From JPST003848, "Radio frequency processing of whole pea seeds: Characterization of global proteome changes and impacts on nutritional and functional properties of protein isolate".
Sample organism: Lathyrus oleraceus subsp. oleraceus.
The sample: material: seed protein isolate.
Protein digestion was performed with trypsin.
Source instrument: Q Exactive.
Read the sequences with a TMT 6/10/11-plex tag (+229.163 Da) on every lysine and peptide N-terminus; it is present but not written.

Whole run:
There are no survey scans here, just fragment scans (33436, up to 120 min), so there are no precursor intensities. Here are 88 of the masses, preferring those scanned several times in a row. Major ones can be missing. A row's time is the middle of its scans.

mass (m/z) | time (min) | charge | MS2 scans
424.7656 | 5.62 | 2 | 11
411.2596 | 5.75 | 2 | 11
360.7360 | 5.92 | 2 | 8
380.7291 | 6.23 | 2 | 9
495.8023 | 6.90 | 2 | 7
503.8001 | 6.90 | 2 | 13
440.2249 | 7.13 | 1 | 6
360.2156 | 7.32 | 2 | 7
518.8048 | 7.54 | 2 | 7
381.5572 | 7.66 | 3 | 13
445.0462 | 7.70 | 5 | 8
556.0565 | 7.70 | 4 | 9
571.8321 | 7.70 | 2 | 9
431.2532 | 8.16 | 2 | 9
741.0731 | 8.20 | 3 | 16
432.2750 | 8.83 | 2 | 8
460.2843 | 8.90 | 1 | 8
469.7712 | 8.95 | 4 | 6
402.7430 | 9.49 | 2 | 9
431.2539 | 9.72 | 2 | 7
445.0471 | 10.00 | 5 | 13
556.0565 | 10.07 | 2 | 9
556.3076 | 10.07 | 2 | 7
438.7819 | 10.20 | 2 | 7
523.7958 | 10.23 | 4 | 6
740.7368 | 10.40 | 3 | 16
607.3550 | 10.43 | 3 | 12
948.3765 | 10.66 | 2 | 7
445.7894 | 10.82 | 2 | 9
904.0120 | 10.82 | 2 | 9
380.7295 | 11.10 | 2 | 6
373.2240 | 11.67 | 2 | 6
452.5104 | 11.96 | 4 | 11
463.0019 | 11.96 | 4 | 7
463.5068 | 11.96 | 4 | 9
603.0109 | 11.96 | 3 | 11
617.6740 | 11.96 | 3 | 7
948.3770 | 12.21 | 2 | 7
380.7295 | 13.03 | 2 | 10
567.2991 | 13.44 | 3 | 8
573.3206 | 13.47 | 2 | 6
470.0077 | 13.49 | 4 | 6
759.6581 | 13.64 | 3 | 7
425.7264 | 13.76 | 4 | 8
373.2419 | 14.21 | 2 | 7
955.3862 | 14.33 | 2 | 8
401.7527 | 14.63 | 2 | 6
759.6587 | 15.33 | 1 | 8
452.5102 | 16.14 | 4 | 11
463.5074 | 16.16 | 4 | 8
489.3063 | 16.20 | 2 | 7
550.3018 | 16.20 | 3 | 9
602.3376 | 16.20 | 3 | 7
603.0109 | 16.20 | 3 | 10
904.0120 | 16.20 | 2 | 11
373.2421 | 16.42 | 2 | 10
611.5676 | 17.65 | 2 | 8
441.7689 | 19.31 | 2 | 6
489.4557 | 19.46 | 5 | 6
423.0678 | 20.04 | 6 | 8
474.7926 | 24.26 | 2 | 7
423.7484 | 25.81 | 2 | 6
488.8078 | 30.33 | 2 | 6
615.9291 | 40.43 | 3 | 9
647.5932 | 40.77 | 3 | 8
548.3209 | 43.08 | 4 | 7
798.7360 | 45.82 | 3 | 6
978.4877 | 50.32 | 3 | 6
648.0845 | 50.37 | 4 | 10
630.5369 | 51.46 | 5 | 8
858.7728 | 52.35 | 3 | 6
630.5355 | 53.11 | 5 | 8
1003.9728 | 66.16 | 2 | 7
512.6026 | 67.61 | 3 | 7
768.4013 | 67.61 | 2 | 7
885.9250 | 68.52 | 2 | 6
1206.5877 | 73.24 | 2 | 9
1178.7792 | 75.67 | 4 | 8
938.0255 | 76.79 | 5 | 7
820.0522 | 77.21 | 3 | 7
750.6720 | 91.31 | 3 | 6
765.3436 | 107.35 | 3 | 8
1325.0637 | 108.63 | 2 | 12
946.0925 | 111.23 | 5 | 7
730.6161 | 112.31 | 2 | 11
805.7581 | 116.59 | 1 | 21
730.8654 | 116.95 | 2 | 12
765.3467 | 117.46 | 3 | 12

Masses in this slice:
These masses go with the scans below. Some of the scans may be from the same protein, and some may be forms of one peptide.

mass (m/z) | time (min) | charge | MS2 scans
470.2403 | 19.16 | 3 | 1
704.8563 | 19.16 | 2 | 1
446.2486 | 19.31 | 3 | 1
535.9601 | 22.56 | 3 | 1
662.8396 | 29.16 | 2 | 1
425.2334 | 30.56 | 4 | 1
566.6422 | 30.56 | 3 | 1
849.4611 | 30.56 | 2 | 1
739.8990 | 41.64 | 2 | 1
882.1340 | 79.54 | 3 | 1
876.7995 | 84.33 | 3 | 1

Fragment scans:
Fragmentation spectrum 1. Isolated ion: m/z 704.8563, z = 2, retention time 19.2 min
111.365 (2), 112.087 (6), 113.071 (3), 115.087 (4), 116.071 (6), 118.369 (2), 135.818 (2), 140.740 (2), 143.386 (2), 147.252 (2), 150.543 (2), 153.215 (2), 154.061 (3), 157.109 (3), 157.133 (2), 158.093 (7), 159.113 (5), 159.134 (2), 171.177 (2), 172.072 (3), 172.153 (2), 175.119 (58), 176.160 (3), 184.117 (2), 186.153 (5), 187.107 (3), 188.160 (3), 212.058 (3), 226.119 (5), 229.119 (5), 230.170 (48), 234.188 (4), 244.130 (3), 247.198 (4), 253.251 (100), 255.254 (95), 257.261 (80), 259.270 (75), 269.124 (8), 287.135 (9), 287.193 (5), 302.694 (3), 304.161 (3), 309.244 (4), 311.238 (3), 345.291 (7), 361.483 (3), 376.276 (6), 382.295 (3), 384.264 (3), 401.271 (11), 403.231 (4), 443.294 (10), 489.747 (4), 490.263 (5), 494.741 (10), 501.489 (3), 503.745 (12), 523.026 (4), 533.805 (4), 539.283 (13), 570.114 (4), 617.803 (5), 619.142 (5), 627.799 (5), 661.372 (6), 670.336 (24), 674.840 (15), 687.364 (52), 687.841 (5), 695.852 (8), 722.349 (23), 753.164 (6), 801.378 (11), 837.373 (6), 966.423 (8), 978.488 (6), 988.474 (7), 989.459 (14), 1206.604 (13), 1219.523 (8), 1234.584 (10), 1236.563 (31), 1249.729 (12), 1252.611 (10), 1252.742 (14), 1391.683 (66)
Assigned peaks: 175.119 is y1 +R | 304.161 is y2 +E | 403.231 is y3 +V | 490.263 is y4 +S | 722.349 is y6 +MT | 837.373 is y7 +D | 966.423 is y8 +E | 287.193 is b1 +G | 443.294 is b2 +R | 687.364 is b4 +ED | 503.745 is b7^2+ +MTS | 617.803 is b9^2+ +VE | 157.109 is y1-H2O | 158.093 is y1-NH3 | 287.135 is y2-NH3 | 670.336 is b4-NH3 | 801.378 is b5-NH3 | 988.474 is b7-H2O | 989.459 is b7-NH3 | 494.741 is b7-H2O^2+ | 695.852 is precursor-H2O^2+ | 112.087 is immonium R-NH3 | 230.170 is intact tag
Peptide call: GREDMTSVER [high]
Protein: TMEM205-like domain-containing protein (KIW84_074683, A0A9D4ZYX6)

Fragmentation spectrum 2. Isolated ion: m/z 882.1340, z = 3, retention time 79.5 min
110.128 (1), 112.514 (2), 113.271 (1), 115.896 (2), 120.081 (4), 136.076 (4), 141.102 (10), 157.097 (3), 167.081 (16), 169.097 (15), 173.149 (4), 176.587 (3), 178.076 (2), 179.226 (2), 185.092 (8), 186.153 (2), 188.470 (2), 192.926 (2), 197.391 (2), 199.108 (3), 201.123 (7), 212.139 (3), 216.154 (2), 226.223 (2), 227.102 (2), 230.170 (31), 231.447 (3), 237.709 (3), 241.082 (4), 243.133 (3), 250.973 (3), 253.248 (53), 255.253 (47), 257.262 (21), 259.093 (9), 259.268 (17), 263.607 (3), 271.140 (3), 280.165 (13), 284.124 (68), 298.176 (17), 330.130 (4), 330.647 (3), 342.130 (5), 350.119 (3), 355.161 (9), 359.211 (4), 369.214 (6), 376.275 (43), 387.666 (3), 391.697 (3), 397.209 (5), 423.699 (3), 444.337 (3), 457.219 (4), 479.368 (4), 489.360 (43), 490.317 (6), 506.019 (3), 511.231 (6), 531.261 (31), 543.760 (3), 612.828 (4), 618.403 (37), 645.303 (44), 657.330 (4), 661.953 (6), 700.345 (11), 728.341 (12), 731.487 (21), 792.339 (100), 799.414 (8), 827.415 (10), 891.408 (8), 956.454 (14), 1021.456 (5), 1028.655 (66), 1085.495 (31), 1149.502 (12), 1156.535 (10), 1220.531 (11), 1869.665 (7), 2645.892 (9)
Assigned peaks: 376.275 is y1 +K | 489.360 is y2 +L | 618.403 is y3 +E | 731.487 is y4 +L | 1028.655 is y7 +PSL | 359.211 is b1 +E | 531.261 is b3 +GD | 645.303 is b4 +N | 792.339 is b5 +M(ox) | 891.408 is b6 +V | 1149.502 is b8 +EE | 1220.531 is b9 +A | 728.341 is b5-CH4SO | 827.415 is b6-CH4SO | 956.454 is b7-CH4SO | 1085.495 is b8-CH4SO | 1156.535 is b9-CH4SO | 141.102 is int(AP-CO) | 157.097 is int(PS-CO) | 167.081 is int(PS-H2O) | 169.097 is int(AP) | 185.092 is int(PS) | 201.123 is int(SL) | 241.082 is int(EE-H2O) | 243.133 is int(LE) | 259.093 is int(EE) | 280.165 is int(IPS-H2O) | 284.124 is int(PAD) | 298.176 is int(IPS) | 330.130 is int(EEA) | 355.161 is int(APAD) | 397.209 is int(PADI) | 230.170 is intact tag
Peptide call: EGDNM(ox)VEEAPADIPSLLELK [high]
Protein: 26S proteasome non-ATPase regulatory subunit 12 A, variant 2 (KIW84_071340, A0A9D4ZVW5)

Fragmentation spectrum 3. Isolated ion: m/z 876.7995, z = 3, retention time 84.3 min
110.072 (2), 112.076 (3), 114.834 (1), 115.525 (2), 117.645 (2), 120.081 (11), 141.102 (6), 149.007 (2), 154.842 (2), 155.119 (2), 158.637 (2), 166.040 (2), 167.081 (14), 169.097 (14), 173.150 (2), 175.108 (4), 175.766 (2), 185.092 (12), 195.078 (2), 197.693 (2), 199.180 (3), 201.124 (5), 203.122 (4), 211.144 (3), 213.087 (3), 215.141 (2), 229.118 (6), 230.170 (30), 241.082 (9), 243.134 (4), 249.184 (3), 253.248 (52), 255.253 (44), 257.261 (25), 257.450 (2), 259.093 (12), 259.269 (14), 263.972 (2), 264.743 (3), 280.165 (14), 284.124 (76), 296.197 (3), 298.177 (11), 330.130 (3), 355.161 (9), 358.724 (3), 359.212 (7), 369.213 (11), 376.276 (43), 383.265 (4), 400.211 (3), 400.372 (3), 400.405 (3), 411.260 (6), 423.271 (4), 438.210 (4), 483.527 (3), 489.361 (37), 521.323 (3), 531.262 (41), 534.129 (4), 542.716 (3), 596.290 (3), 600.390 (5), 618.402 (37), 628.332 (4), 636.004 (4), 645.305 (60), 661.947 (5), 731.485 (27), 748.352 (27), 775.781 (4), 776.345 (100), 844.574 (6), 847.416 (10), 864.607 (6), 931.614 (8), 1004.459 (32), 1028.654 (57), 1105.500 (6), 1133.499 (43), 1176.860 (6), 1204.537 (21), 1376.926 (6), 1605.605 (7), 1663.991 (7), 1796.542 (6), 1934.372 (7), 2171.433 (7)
Against scan 2, the neutral mass is about 16.00 Da lighter. The peaks in common include that scan's b1, b3, b4, y1, y2, y3, y4 and y7. Moved by the same mass: scan 2's b5 to 776.345, b8 to 1133.499, b9 to 1204.537.
Assigned peaks: 376.276 is y1 +K | 489.361 is y2 +L | 618.402 is y3 +E | 731.485 is y4 +L | 844.574 is y5 +L | 1028.654 is y7 +PS | 359.212 is b1 +E | 531.262 is b3 +GD | 645.305 is b4 +N | 776.345 is b5 +M | 1004.459 is b7 +VE | 1133.499 is b8 +E | 1204.537 is b9 +A | 600.390 is y3-H2O | 748.352 is a5 | 1105.500 is a8 | 141.102 is int(AP-CO) | 167.081 is int(PS-H2O) | 169.097 is int(AP) | 185.092 is int(PS) | 201.124 is int(SL) | 211.144 is int(IP) | 215.141 is int(LE-CO) | 229.118 is int(VE) | 241.082 is int(EE-H2O) | 243.134 is int(LE) | 259.093 is int(EE) | 280.165 is int(IPS-H2O) | 284.124 is int(PAD) | 298.177 is int(IPS) | 330.130 is int(EEA) | 355.161 is int(APAD) | 411.260 is int(IPSL) | 230.170 is intact tag
Peptide call: EGDNMVEEAPADIPSLLELK [high]
Protein: 26S proteasome non-ATPase regulatory subunit 12 A, variant 2 (KIW84_071340, A0A9D4ZVW5)

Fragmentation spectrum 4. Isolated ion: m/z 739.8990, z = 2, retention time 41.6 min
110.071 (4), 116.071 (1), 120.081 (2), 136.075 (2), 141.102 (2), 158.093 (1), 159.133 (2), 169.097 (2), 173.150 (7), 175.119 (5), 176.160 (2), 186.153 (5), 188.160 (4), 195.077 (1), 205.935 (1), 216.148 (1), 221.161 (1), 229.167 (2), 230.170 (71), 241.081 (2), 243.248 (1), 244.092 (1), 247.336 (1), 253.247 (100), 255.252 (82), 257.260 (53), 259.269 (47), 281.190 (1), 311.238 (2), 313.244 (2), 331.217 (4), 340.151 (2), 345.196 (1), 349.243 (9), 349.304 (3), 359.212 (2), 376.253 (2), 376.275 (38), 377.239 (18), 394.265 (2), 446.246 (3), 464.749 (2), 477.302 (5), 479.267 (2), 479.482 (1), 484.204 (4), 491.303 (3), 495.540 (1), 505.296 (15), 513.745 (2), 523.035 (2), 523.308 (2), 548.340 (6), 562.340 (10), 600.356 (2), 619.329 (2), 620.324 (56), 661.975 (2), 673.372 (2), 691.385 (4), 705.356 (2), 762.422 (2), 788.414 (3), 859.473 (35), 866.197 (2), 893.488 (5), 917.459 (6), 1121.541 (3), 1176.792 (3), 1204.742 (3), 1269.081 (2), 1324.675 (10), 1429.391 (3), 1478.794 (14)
Assigned peaks: 376.275 is y1 +K | 491.303 is y2 +D | 562.340 is y3 +A | 691.385 is y4 +E | 762.422 is y5 +A | 859.473 is y6 +P | 377.239 is b1 +F | 505.296 is b2 +Q | 620.324 is b3 +D | 788.414 is b5 +PA | 917.459 is b6 +E | 673.372 is y4-H2O | 349.243 is a1 | 477.302 is a2 | 1478.794 is precursor | 484.204 is int(PAEAD) | 120.081 is immonium F | 230.170 is intact tag
Peptide call: FQDPAEADK [high]
Protein: VAMP-like protein ykt61 (KIW84_041869, A0A9D5AM03)

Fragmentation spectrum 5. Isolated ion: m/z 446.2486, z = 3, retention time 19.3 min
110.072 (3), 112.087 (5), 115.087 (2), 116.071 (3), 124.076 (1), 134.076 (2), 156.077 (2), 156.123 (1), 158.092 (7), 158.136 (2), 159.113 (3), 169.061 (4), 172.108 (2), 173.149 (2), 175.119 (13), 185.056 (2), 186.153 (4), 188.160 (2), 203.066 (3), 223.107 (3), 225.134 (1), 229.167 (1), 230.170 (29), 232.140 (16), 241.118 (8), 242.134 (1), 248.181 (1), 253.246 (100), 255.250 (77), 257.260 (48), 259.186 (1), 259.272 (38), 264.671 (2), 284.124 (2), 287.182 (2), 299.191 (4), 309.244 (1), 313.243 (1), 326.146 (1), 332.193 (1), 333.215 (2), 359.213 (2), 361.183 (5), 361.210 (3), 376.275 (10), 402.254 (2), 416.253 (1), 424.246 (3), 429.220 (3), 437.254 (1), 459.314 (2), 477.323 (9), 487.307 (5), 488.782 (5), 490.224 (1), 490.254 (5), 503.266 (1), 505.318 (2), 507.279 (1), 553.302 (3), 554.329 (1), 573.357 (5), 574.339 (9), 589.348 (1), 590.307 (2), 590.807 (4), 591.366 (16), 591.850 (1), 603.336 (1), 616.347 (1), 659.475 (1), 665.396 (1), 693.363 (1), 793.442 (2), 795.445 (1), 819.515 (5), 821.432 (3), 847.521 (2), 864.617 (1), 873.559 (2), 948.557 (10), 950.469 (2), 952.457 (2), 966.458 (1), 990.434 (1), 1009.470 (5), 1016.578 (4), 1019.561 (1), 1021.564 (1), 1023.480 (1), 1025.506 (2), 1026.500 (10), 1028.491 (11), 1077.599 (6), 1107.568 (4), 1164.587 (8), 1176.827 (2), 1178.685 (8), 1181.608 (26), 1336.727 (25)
Assigned peaks: 175.119 is y1 +R | 232.140 is y2 +G | 361.183 is y3 +E | 490.224 is y4 +E | 424.246 is y5^2+ +K | 361.210 is b1 +M | 490.254 is b2 +E | 488.782 is b4^2+ +KE | 553.302 is b5^2+ +E | 158.092 is y1-NH3 | 333.215 is a1 | 819.515 is a3 | 1336.727 is precursor | 112.087 is immonium R-NH3 | 230.170 is intact tag
Peptide call: MEKEEGR [fairly high]
Protein: TMEM205-like domain-containing protein (KIW84_074683, A0A9D4ZYX6)

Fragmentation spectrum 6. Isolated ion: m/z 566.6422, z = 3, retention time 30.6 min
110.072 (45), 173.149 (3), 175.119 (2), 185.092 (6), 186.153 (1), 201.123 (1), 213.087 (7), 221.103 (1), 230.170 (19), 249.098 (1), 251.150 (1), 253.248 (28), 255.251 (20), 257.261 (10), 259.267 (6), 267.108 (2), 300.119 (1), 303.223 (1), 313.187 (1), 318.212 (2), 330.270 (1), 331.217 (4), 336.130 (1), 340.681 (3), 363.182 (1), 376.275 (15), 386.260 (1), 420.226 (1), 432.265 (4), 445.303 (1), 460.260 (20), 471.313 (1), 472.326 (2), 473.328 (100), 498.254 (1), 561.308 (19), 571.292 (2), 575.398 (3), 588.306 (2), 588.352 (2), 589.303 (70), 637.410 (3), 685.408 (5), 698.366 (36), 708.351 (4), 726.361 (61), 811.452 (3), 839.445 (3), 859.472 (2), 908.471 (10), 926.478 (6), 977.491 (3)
Assigned peaks: 376.275 is y1 +K | 473.328 is y2 +P | 588.352 is y3 +D | 685.408 is y4 +P | 859.472 is y6 +SS | 331.217 is b1 +T | 460.260 is b2 +E | 589.303 is b3 +E | 726.361 is b4 +H | 839.445 is b5 +L | 420.226 is b5^2+ | 926.478 is b6 +S | 571.292 is b3-H2O | 708.351 is b4-H2O | 908.471 is b6-H2O | 498.254 is b7-H2O^2+ | 303.223 is a1 | 432.265 is a2 | 561.308 is a3 | 698.366 is a4 | 811.452 is a5 | 185.092 is int(SP) | 201.123 is int(LS) | 213.087 is int(PD) | 249.098 is int(EH-H2O) | 251.150 is int(HL) | 267.108 is int(EH) | 300.119 is int(SPD) | 110.072 is immonium H | 230.170 is intact tag
Peptide call: TEEHLSSPDPK [high]
Protein: TMEM205-like domain-containing protein (KIW84_074683, A0A9D4ZYX6)

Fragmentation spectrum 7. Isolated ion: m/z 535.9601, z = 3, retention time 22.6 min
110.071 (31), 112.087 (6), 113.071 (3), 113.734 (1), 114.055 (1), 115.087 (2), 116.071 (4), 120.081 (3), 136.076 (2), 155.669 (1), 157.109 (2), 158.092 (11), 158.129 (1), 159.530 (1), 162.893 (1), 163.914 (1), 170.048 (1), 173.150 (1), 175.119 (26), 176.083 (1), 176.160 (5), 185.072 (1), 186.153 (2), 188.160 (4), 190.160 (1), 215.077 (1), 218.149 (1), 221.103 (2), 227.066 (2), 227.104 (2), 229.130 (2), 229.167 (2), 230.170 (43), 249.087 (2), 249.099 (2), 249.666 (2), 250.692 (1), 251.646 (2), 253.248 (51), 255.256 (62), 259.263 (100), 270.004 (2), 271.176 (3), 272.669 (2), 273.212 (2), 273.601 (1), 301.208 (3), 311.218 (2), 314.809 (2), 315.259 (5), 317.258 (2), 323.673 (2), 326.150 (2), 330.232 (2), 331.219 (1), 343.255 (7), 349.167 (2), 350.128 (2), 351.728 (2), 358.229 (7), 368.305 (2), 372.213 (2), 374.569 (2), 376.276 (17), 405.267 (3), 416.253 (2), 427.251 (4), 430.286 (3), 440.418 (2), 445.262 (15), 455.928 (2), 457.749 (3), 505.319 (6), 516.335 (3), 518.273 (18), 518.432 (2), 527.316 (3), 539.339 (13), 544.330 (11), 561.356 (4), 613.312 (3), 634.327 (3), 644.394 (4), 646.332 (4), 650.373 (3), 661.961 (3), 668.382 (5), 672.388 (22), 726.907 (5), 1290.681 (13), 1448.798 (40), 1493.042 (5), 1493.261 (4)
Assigned peaks: 376.276 is y1 +K | 539.339 is y2 +Y | 668.382 is y3 +E | 358.229 is b1 +Q | 445.262 is b2 +S | 544.330 is b3 +V | 672.388 is b4 +Q | 650.373 is y3-H2O | 427.251 is b2-H2O | 330.232 is a1 | 516.335 is a3 | 644.394 is a4 | 110.071 is immonium H | 136.076 is immonium Y | 230.170 is intact tag
Peptide call: QSVQHEEYK [fairly high]
Protein: VAMP-like protein ykt61 (KIW84_041869, A0A9D5AM03)

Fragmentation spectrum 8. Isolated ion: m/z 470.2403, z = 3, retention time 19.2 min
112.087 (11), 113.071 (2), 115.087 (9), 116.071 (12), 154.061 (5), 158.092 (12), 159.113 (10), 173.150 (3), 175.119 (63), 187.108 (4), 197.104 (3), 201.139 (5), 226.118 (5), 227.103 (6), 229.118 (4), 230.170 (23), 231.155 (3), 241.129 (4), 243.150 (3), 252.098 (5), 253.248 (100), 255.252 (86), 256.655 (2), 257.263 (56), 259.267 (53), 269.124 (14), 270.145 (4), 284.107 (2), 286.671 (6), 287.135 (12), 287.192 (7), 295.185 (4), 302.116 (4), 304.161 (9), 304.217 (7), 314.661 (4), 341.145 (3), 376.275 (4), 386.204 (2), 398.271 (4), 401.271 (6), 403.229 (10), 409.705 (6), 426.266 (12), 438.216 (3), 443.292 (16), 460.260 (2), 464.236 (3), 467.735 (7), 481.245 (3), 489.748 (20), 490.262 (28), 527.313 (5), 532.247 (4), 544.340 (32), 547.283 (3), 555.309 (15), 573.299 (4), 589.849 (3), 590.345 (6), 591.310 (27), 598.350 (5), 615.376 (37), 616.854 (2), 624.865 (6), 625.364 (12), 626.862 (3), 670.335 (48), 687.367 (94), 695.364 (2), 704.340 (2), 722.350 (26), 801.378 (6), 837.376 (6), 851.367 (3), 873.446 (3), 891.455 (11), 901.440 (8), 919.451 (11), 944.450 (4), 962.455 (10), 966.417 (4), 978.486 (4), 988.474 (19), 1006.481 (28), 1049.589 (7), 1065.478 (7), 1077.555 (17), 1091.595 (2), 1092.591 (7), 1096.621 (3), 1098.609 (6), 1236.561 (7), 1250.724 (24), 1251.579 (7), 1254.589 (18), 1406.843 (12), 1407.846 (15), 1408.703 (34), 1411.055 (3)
The same neutral mass as scan 1, at another charge and at about the same time. Shared peaks include scan 1's b4, y1, y2, y3, y4, y6, y7 and y8.
Assigned peaks: 175.119 is y1 +R | 304.161 is y2 +E | 403.229 is y3 +V | 490.262 is y4 +S | 591.310 is y5 +T | 722.350 is y6 +M | 837.376 is y7 +D | 966.417 is y8 +E | 287.192 is b1 +G | 443.292 is b2 +R | 286.671 is b3^2+ +E | 687.367 is b4 +D | 409.705 is b5^2+ +M | 919.451 is b6 +T | 1006.481 is b7 +S | 158.092 is y1-NH3 | 287.135 is y2-NH3 | 386.204 is y3-NH3 | 573.299 is y5-H2O | 704.340 is y6-H2O | 426.266 is b2-NH3 | 555.309 is b3-NH3 | 670.335 is b4-NH3 | 801.378 is b5-NH3 | 901.440 is b6-H2O | 988.474 is b7-H2O | 544.340 is a3 | 891.455 is a6 | 978.486 is a7 | 464.236 is precursor-H2O^3+ | 1408.703 is precursor | 112.087 is immonium R-NH3 | 230.170 is intact tag
Peptide call: GREDMTSVER [high]
Protein: TMEM205-like domain-containing protein (KIW84_074683, A0A9D4ZYX6)

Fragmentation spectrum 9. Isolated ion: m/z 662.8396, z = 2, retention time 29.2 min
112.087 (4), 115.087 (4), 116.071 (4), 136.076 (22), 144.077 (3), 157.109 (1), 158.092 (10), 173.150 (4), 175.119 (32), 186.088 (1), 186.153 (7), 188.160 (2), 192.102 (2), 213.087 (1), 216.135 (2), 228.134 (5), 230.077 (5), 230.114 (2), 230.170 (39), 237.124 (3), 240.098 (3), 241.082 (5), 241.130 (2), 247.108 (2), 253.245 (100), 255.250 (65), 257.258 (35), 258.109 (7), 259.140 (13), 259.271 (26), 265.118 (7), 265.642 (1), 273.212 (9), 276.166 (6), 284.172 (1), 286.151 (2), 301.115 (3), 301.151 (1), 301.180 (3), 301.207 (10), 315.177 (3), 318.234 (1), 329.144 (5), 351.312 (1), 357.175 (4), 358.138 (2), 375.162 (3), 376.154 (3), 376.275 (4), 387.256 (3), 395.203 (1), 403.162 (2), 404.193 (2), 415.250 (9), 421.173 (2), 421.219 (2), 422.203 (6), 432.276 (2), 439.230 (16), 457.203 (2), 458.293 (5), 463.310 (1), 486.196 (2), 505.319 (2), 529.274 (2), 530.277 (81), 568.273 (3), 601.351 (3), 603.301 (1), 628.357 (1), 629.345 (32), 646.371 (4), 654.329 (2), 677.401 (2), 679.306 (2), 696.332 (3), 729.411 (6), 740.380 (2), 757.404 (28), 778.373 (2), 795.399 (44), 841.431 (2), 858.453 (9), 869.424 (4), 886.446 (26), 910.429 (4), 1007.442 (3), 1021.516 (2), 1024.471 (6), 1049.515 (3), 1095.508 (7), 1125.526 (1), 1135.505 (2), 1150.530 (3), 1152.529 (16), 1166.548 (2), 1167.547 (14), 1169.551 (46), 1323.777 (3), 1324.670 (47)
Assigned peaks: 175.119 is y1 +R | 276.166 is y2 +T | 439.230 is y3 +Y | 568.273 is y4 +E | 696.332 is y5 +Q | 795.399 is y6 +V | 910.429 is y7 +D | 1024.471 is y8 +N | 301.207 is b1 +A | 415.250 is b2 +N | 530.277 is b3 +D | 629.345 is b4 +V | 757.404 is b5 +Q | 886.446 is b6 +E | 1049.515 is b7 +Y | 157.109 is y1-H2O | 158.092 is y1-NH3 | 259.140 is y2-NH3 | 421.219 is y3-H2O | 422.203 is y3-NH3 | 679.306 is y5-NH3 | 778.373 is y6-NH3 | 1007.442 is y8-NH3 | 740.380 is b5-NH3 | 869.424 is b6-NH3 | 273.212 is a1 | 387.256 is a2 | 601.351 is a4 | 729.411 is a5 | 858.453 is a6 | 1021.516 is a7 | 654.329 is precursor-NH3^2+ | 1324.670 is precursor | 228.134 is int(VQ) | 230.077 is int(ND) | 230.114 is int(QE-CO) | 237.124 is int(YT-CO) | 240.098 is int(QE-H2O) | 247.108 is int(YT-H2O) | 258.109 is int(QE) | 265.118 is int(YT) | 329.144 is int(NDV) | 357.175 is int(VQE) | 403.162 is int(QEY-H2O) | 421.173 is int(QEY) | 457.203 is int(NDVQ) | 112.087 is immonium R-NH3 | 136.076 is immonium Y | 230.170 is intact tag
Peptide call: ANDVQEYTR [high]
Protein: TMEM205-like domain-containing protein (KIW84_074683, A0A9D4ZYX6)

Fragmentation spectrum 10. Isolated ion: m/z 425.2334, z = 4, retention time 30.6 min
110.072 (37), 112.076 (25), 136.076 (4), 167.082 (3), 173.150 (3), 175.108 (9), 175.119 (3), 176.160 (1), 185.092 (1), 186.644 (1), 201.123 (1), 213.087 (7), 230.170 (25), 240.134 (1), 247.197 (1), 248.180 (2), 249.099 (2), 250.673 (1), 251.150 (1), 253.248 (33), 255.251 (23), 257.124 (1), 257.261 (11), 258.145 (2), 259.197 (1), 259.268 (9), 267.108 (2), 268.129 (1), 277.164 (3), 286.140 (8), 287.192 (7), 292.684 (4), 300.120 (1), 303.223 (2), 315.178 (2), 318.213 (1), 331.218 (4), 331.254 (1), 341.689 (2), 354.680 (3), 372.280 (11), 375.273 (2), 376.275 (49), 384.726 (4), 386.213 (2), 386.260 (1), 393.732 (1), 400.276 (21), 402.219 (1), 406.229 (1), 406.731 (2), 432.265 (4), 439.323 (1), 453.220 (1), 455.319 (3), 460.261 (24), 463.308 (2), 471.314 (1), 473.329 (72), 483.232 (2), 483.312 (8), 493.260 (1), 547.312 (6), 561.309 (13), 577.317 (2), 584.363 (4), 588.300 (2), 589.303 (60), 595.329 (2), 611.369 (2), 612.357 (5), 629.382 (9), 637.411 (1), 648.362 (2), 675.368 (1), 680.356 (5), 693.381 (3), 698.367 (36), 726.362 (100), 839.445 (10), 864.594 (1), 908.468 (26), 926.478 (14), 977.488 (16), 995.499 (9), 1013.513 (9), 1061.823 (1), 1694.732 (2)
Same neutral mass as scan 6, in a different charge state and at about the same time. Shared peaks include that scan's b1, b2, b3, b4, b5, b6, y1 and y2.
Assigned peaks: 376.275 is y1 +K | 473.329 is y2 +P | 331.218 is b1 +T | 460.261 is b2 +E | 589.303 is b3 +E | 726.362 is b4 +H | 839.445 is b5 +L | 926.478 is b6 +S | 1013.513 is b7 +S | 455.319 is y2-H2O | 354.680 is b4-H2O^2+ | 908.468 is b6-H2O | 995.499 is b7-H2O | 303.223 is a1 | 432.265 is a2 | 561.309 is a3 | 698.367 is a4 | 167.082 is int(SP-H2O) | 185.092 is int(SP) | 201.123 is int(LS) | 213.087 is int(PD) | 249.099 is int(EH-H2O) | 251.150 is int(HL) | 267.108 is int(EH) | 300.120 is int(SPD) | 110.072 is immonium H | 230.170 is intact tag
Peptide call: TEEHLSSPDPK [high]
Protein: TMEM205-like domain-containing protein (KIW84_074683, A0A9D4ZYX6)

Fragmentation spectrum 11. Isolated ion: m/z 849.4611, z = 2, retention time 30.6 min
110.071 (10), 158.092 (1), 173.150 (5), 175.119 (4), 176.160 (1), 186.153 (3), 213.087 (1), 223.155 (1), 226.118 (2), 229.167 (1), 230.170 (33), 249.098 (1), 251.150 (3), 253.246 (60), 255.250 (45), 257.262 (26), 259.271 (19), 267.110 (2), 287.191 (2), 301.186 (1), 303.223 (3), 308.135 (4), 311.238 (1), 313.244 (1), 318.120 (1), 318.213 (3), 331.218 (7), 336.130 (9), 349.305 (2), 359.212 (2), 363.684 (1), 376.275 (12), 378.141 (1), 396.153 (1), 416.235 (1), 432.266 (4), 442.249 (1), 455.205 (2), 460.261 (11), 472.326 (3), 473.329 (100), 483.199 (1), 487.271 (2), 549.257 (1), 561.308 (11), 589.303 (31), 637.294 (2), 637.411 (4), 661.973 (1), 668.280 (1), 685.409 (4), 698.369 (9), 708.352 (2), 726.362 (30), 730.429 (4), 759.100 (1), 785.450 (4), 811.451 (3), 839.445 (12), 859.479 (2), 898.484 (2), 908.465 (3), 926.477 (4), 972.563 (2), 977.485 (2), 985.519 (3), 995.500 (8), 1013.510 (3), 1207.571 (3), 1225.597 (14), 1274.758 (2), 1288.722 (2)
The same neutral mass as scan 6, at another charge and at about the same time. The peaks in common include scan 6's b3, b4, b5, b6, y1, y2, y4 and y6.
Assigned peaks: 376.275 is y1 +K | 473.329 is y2 +P | 685.409 is y4 +PD | 859.479 is y6 +SS | 972.563 is y7 +L | 331.218 is b1 +T | 460.261 is b2 +E | 589.303 is b3 +E | 726.362 is b4 +H | 839.445 is b5 +L | 926.477 is b6 +S | 1013.510 is b7 +S | 1225.597 is b9 +PD | 442.249 is b2-H2O | 708.352 is b4-H2O | 908.465 is b6-H2O | 995.500 is b7-H2O | 1207.571 is b9-H2O | 303.223 is a1 | 432.266 is a2 | 561.308 is a3 | 698.369 is a4 | 811.451 is a5 | 898.484 is a6 | 985.519 is a7 | 213.087 is int(PD) | 223.155 is int(HL-CO) | 249.098 is int(EH-H2O) | 251.150 is int(HL) | 267.110 is int(EH) | 378.141 is int(EEH-H2O) | 396.153 is int(EEH) | 110.071 is immonium H | 230.170 is intact tag
Peptide call: TEEHLSSPDPK [high]
Protein: TMEM205-like domain-containing protein (KIW84_074683, A0A9D4ZYX6)

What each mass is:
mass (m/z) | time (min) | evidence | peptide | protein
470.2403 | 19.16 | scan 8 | GREDMTSVER | TMEM205-like domain-containing protein (A0A9D4ZYX6)
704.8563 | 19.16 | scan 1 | GREDMTSVER | TMEM205-like domain-containing protein (A0A9D4ZYX6)
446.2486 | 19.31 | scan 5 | MEKEEGR | TMEM205-like domain-containing protein (A0A9D4ZYX6)
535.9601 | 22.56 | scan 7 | QSVQHEEYK | VAMP-like protein ykt61 (A0A9D5AM03)
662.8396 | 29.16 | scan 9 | ANDVQEYTR | TMEM205-like domain-containing protein (A0A9D4ZYX6)
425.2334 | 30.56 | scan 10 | TEEHLSSPDPK | TMEM205-like domain-containing protein (A0A9D4ZYX6)
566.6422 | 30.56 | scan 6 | TEEHLSSPDPK | TMEM205-like domain-containing protein (A0A9D4ZYX6)
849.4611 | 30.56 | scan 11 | TEEHLSSPDPK | TMEM205-like domain-containing protein (A0A9D4ZYX6)
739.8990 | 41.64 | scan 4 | FQDPAEADK | VAMP-like protein ykt61 (A0A9D5AM03)
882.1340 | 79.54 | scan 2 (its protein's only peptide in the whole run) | EGDNM(ox)VEEAPADIPSLLELK | 26S proteasome non-ATPase regulatory subunit 12 A, variant 2 (A0A9D4ZVW5) (rests on one peptide)
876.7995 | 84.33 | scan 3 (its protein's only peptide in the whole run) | EGDNMVEEAPADIPSLLELK | 26S proteasome non-ATPase regulatory subunit 12 A, variant 2 (A0A9D4ZVW5) (rests on one peptide)

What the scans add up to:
- Scans 1, 5, 6, 8, 9, 10 and 11: 4 peptides of TMEM205-like domain-containing protein (KIW84_074683, A0A9D4ZYX6). These scans cover residues 281-289, 439-455 and 458-468 of its 539 residues.
- Scans 4 and 7: 2 peptides of VAMP-like protein ykt61 (KIW84_041869, A0A9D5AM03). These scans cover residues 59-67 and 131-139 of its 199 residues.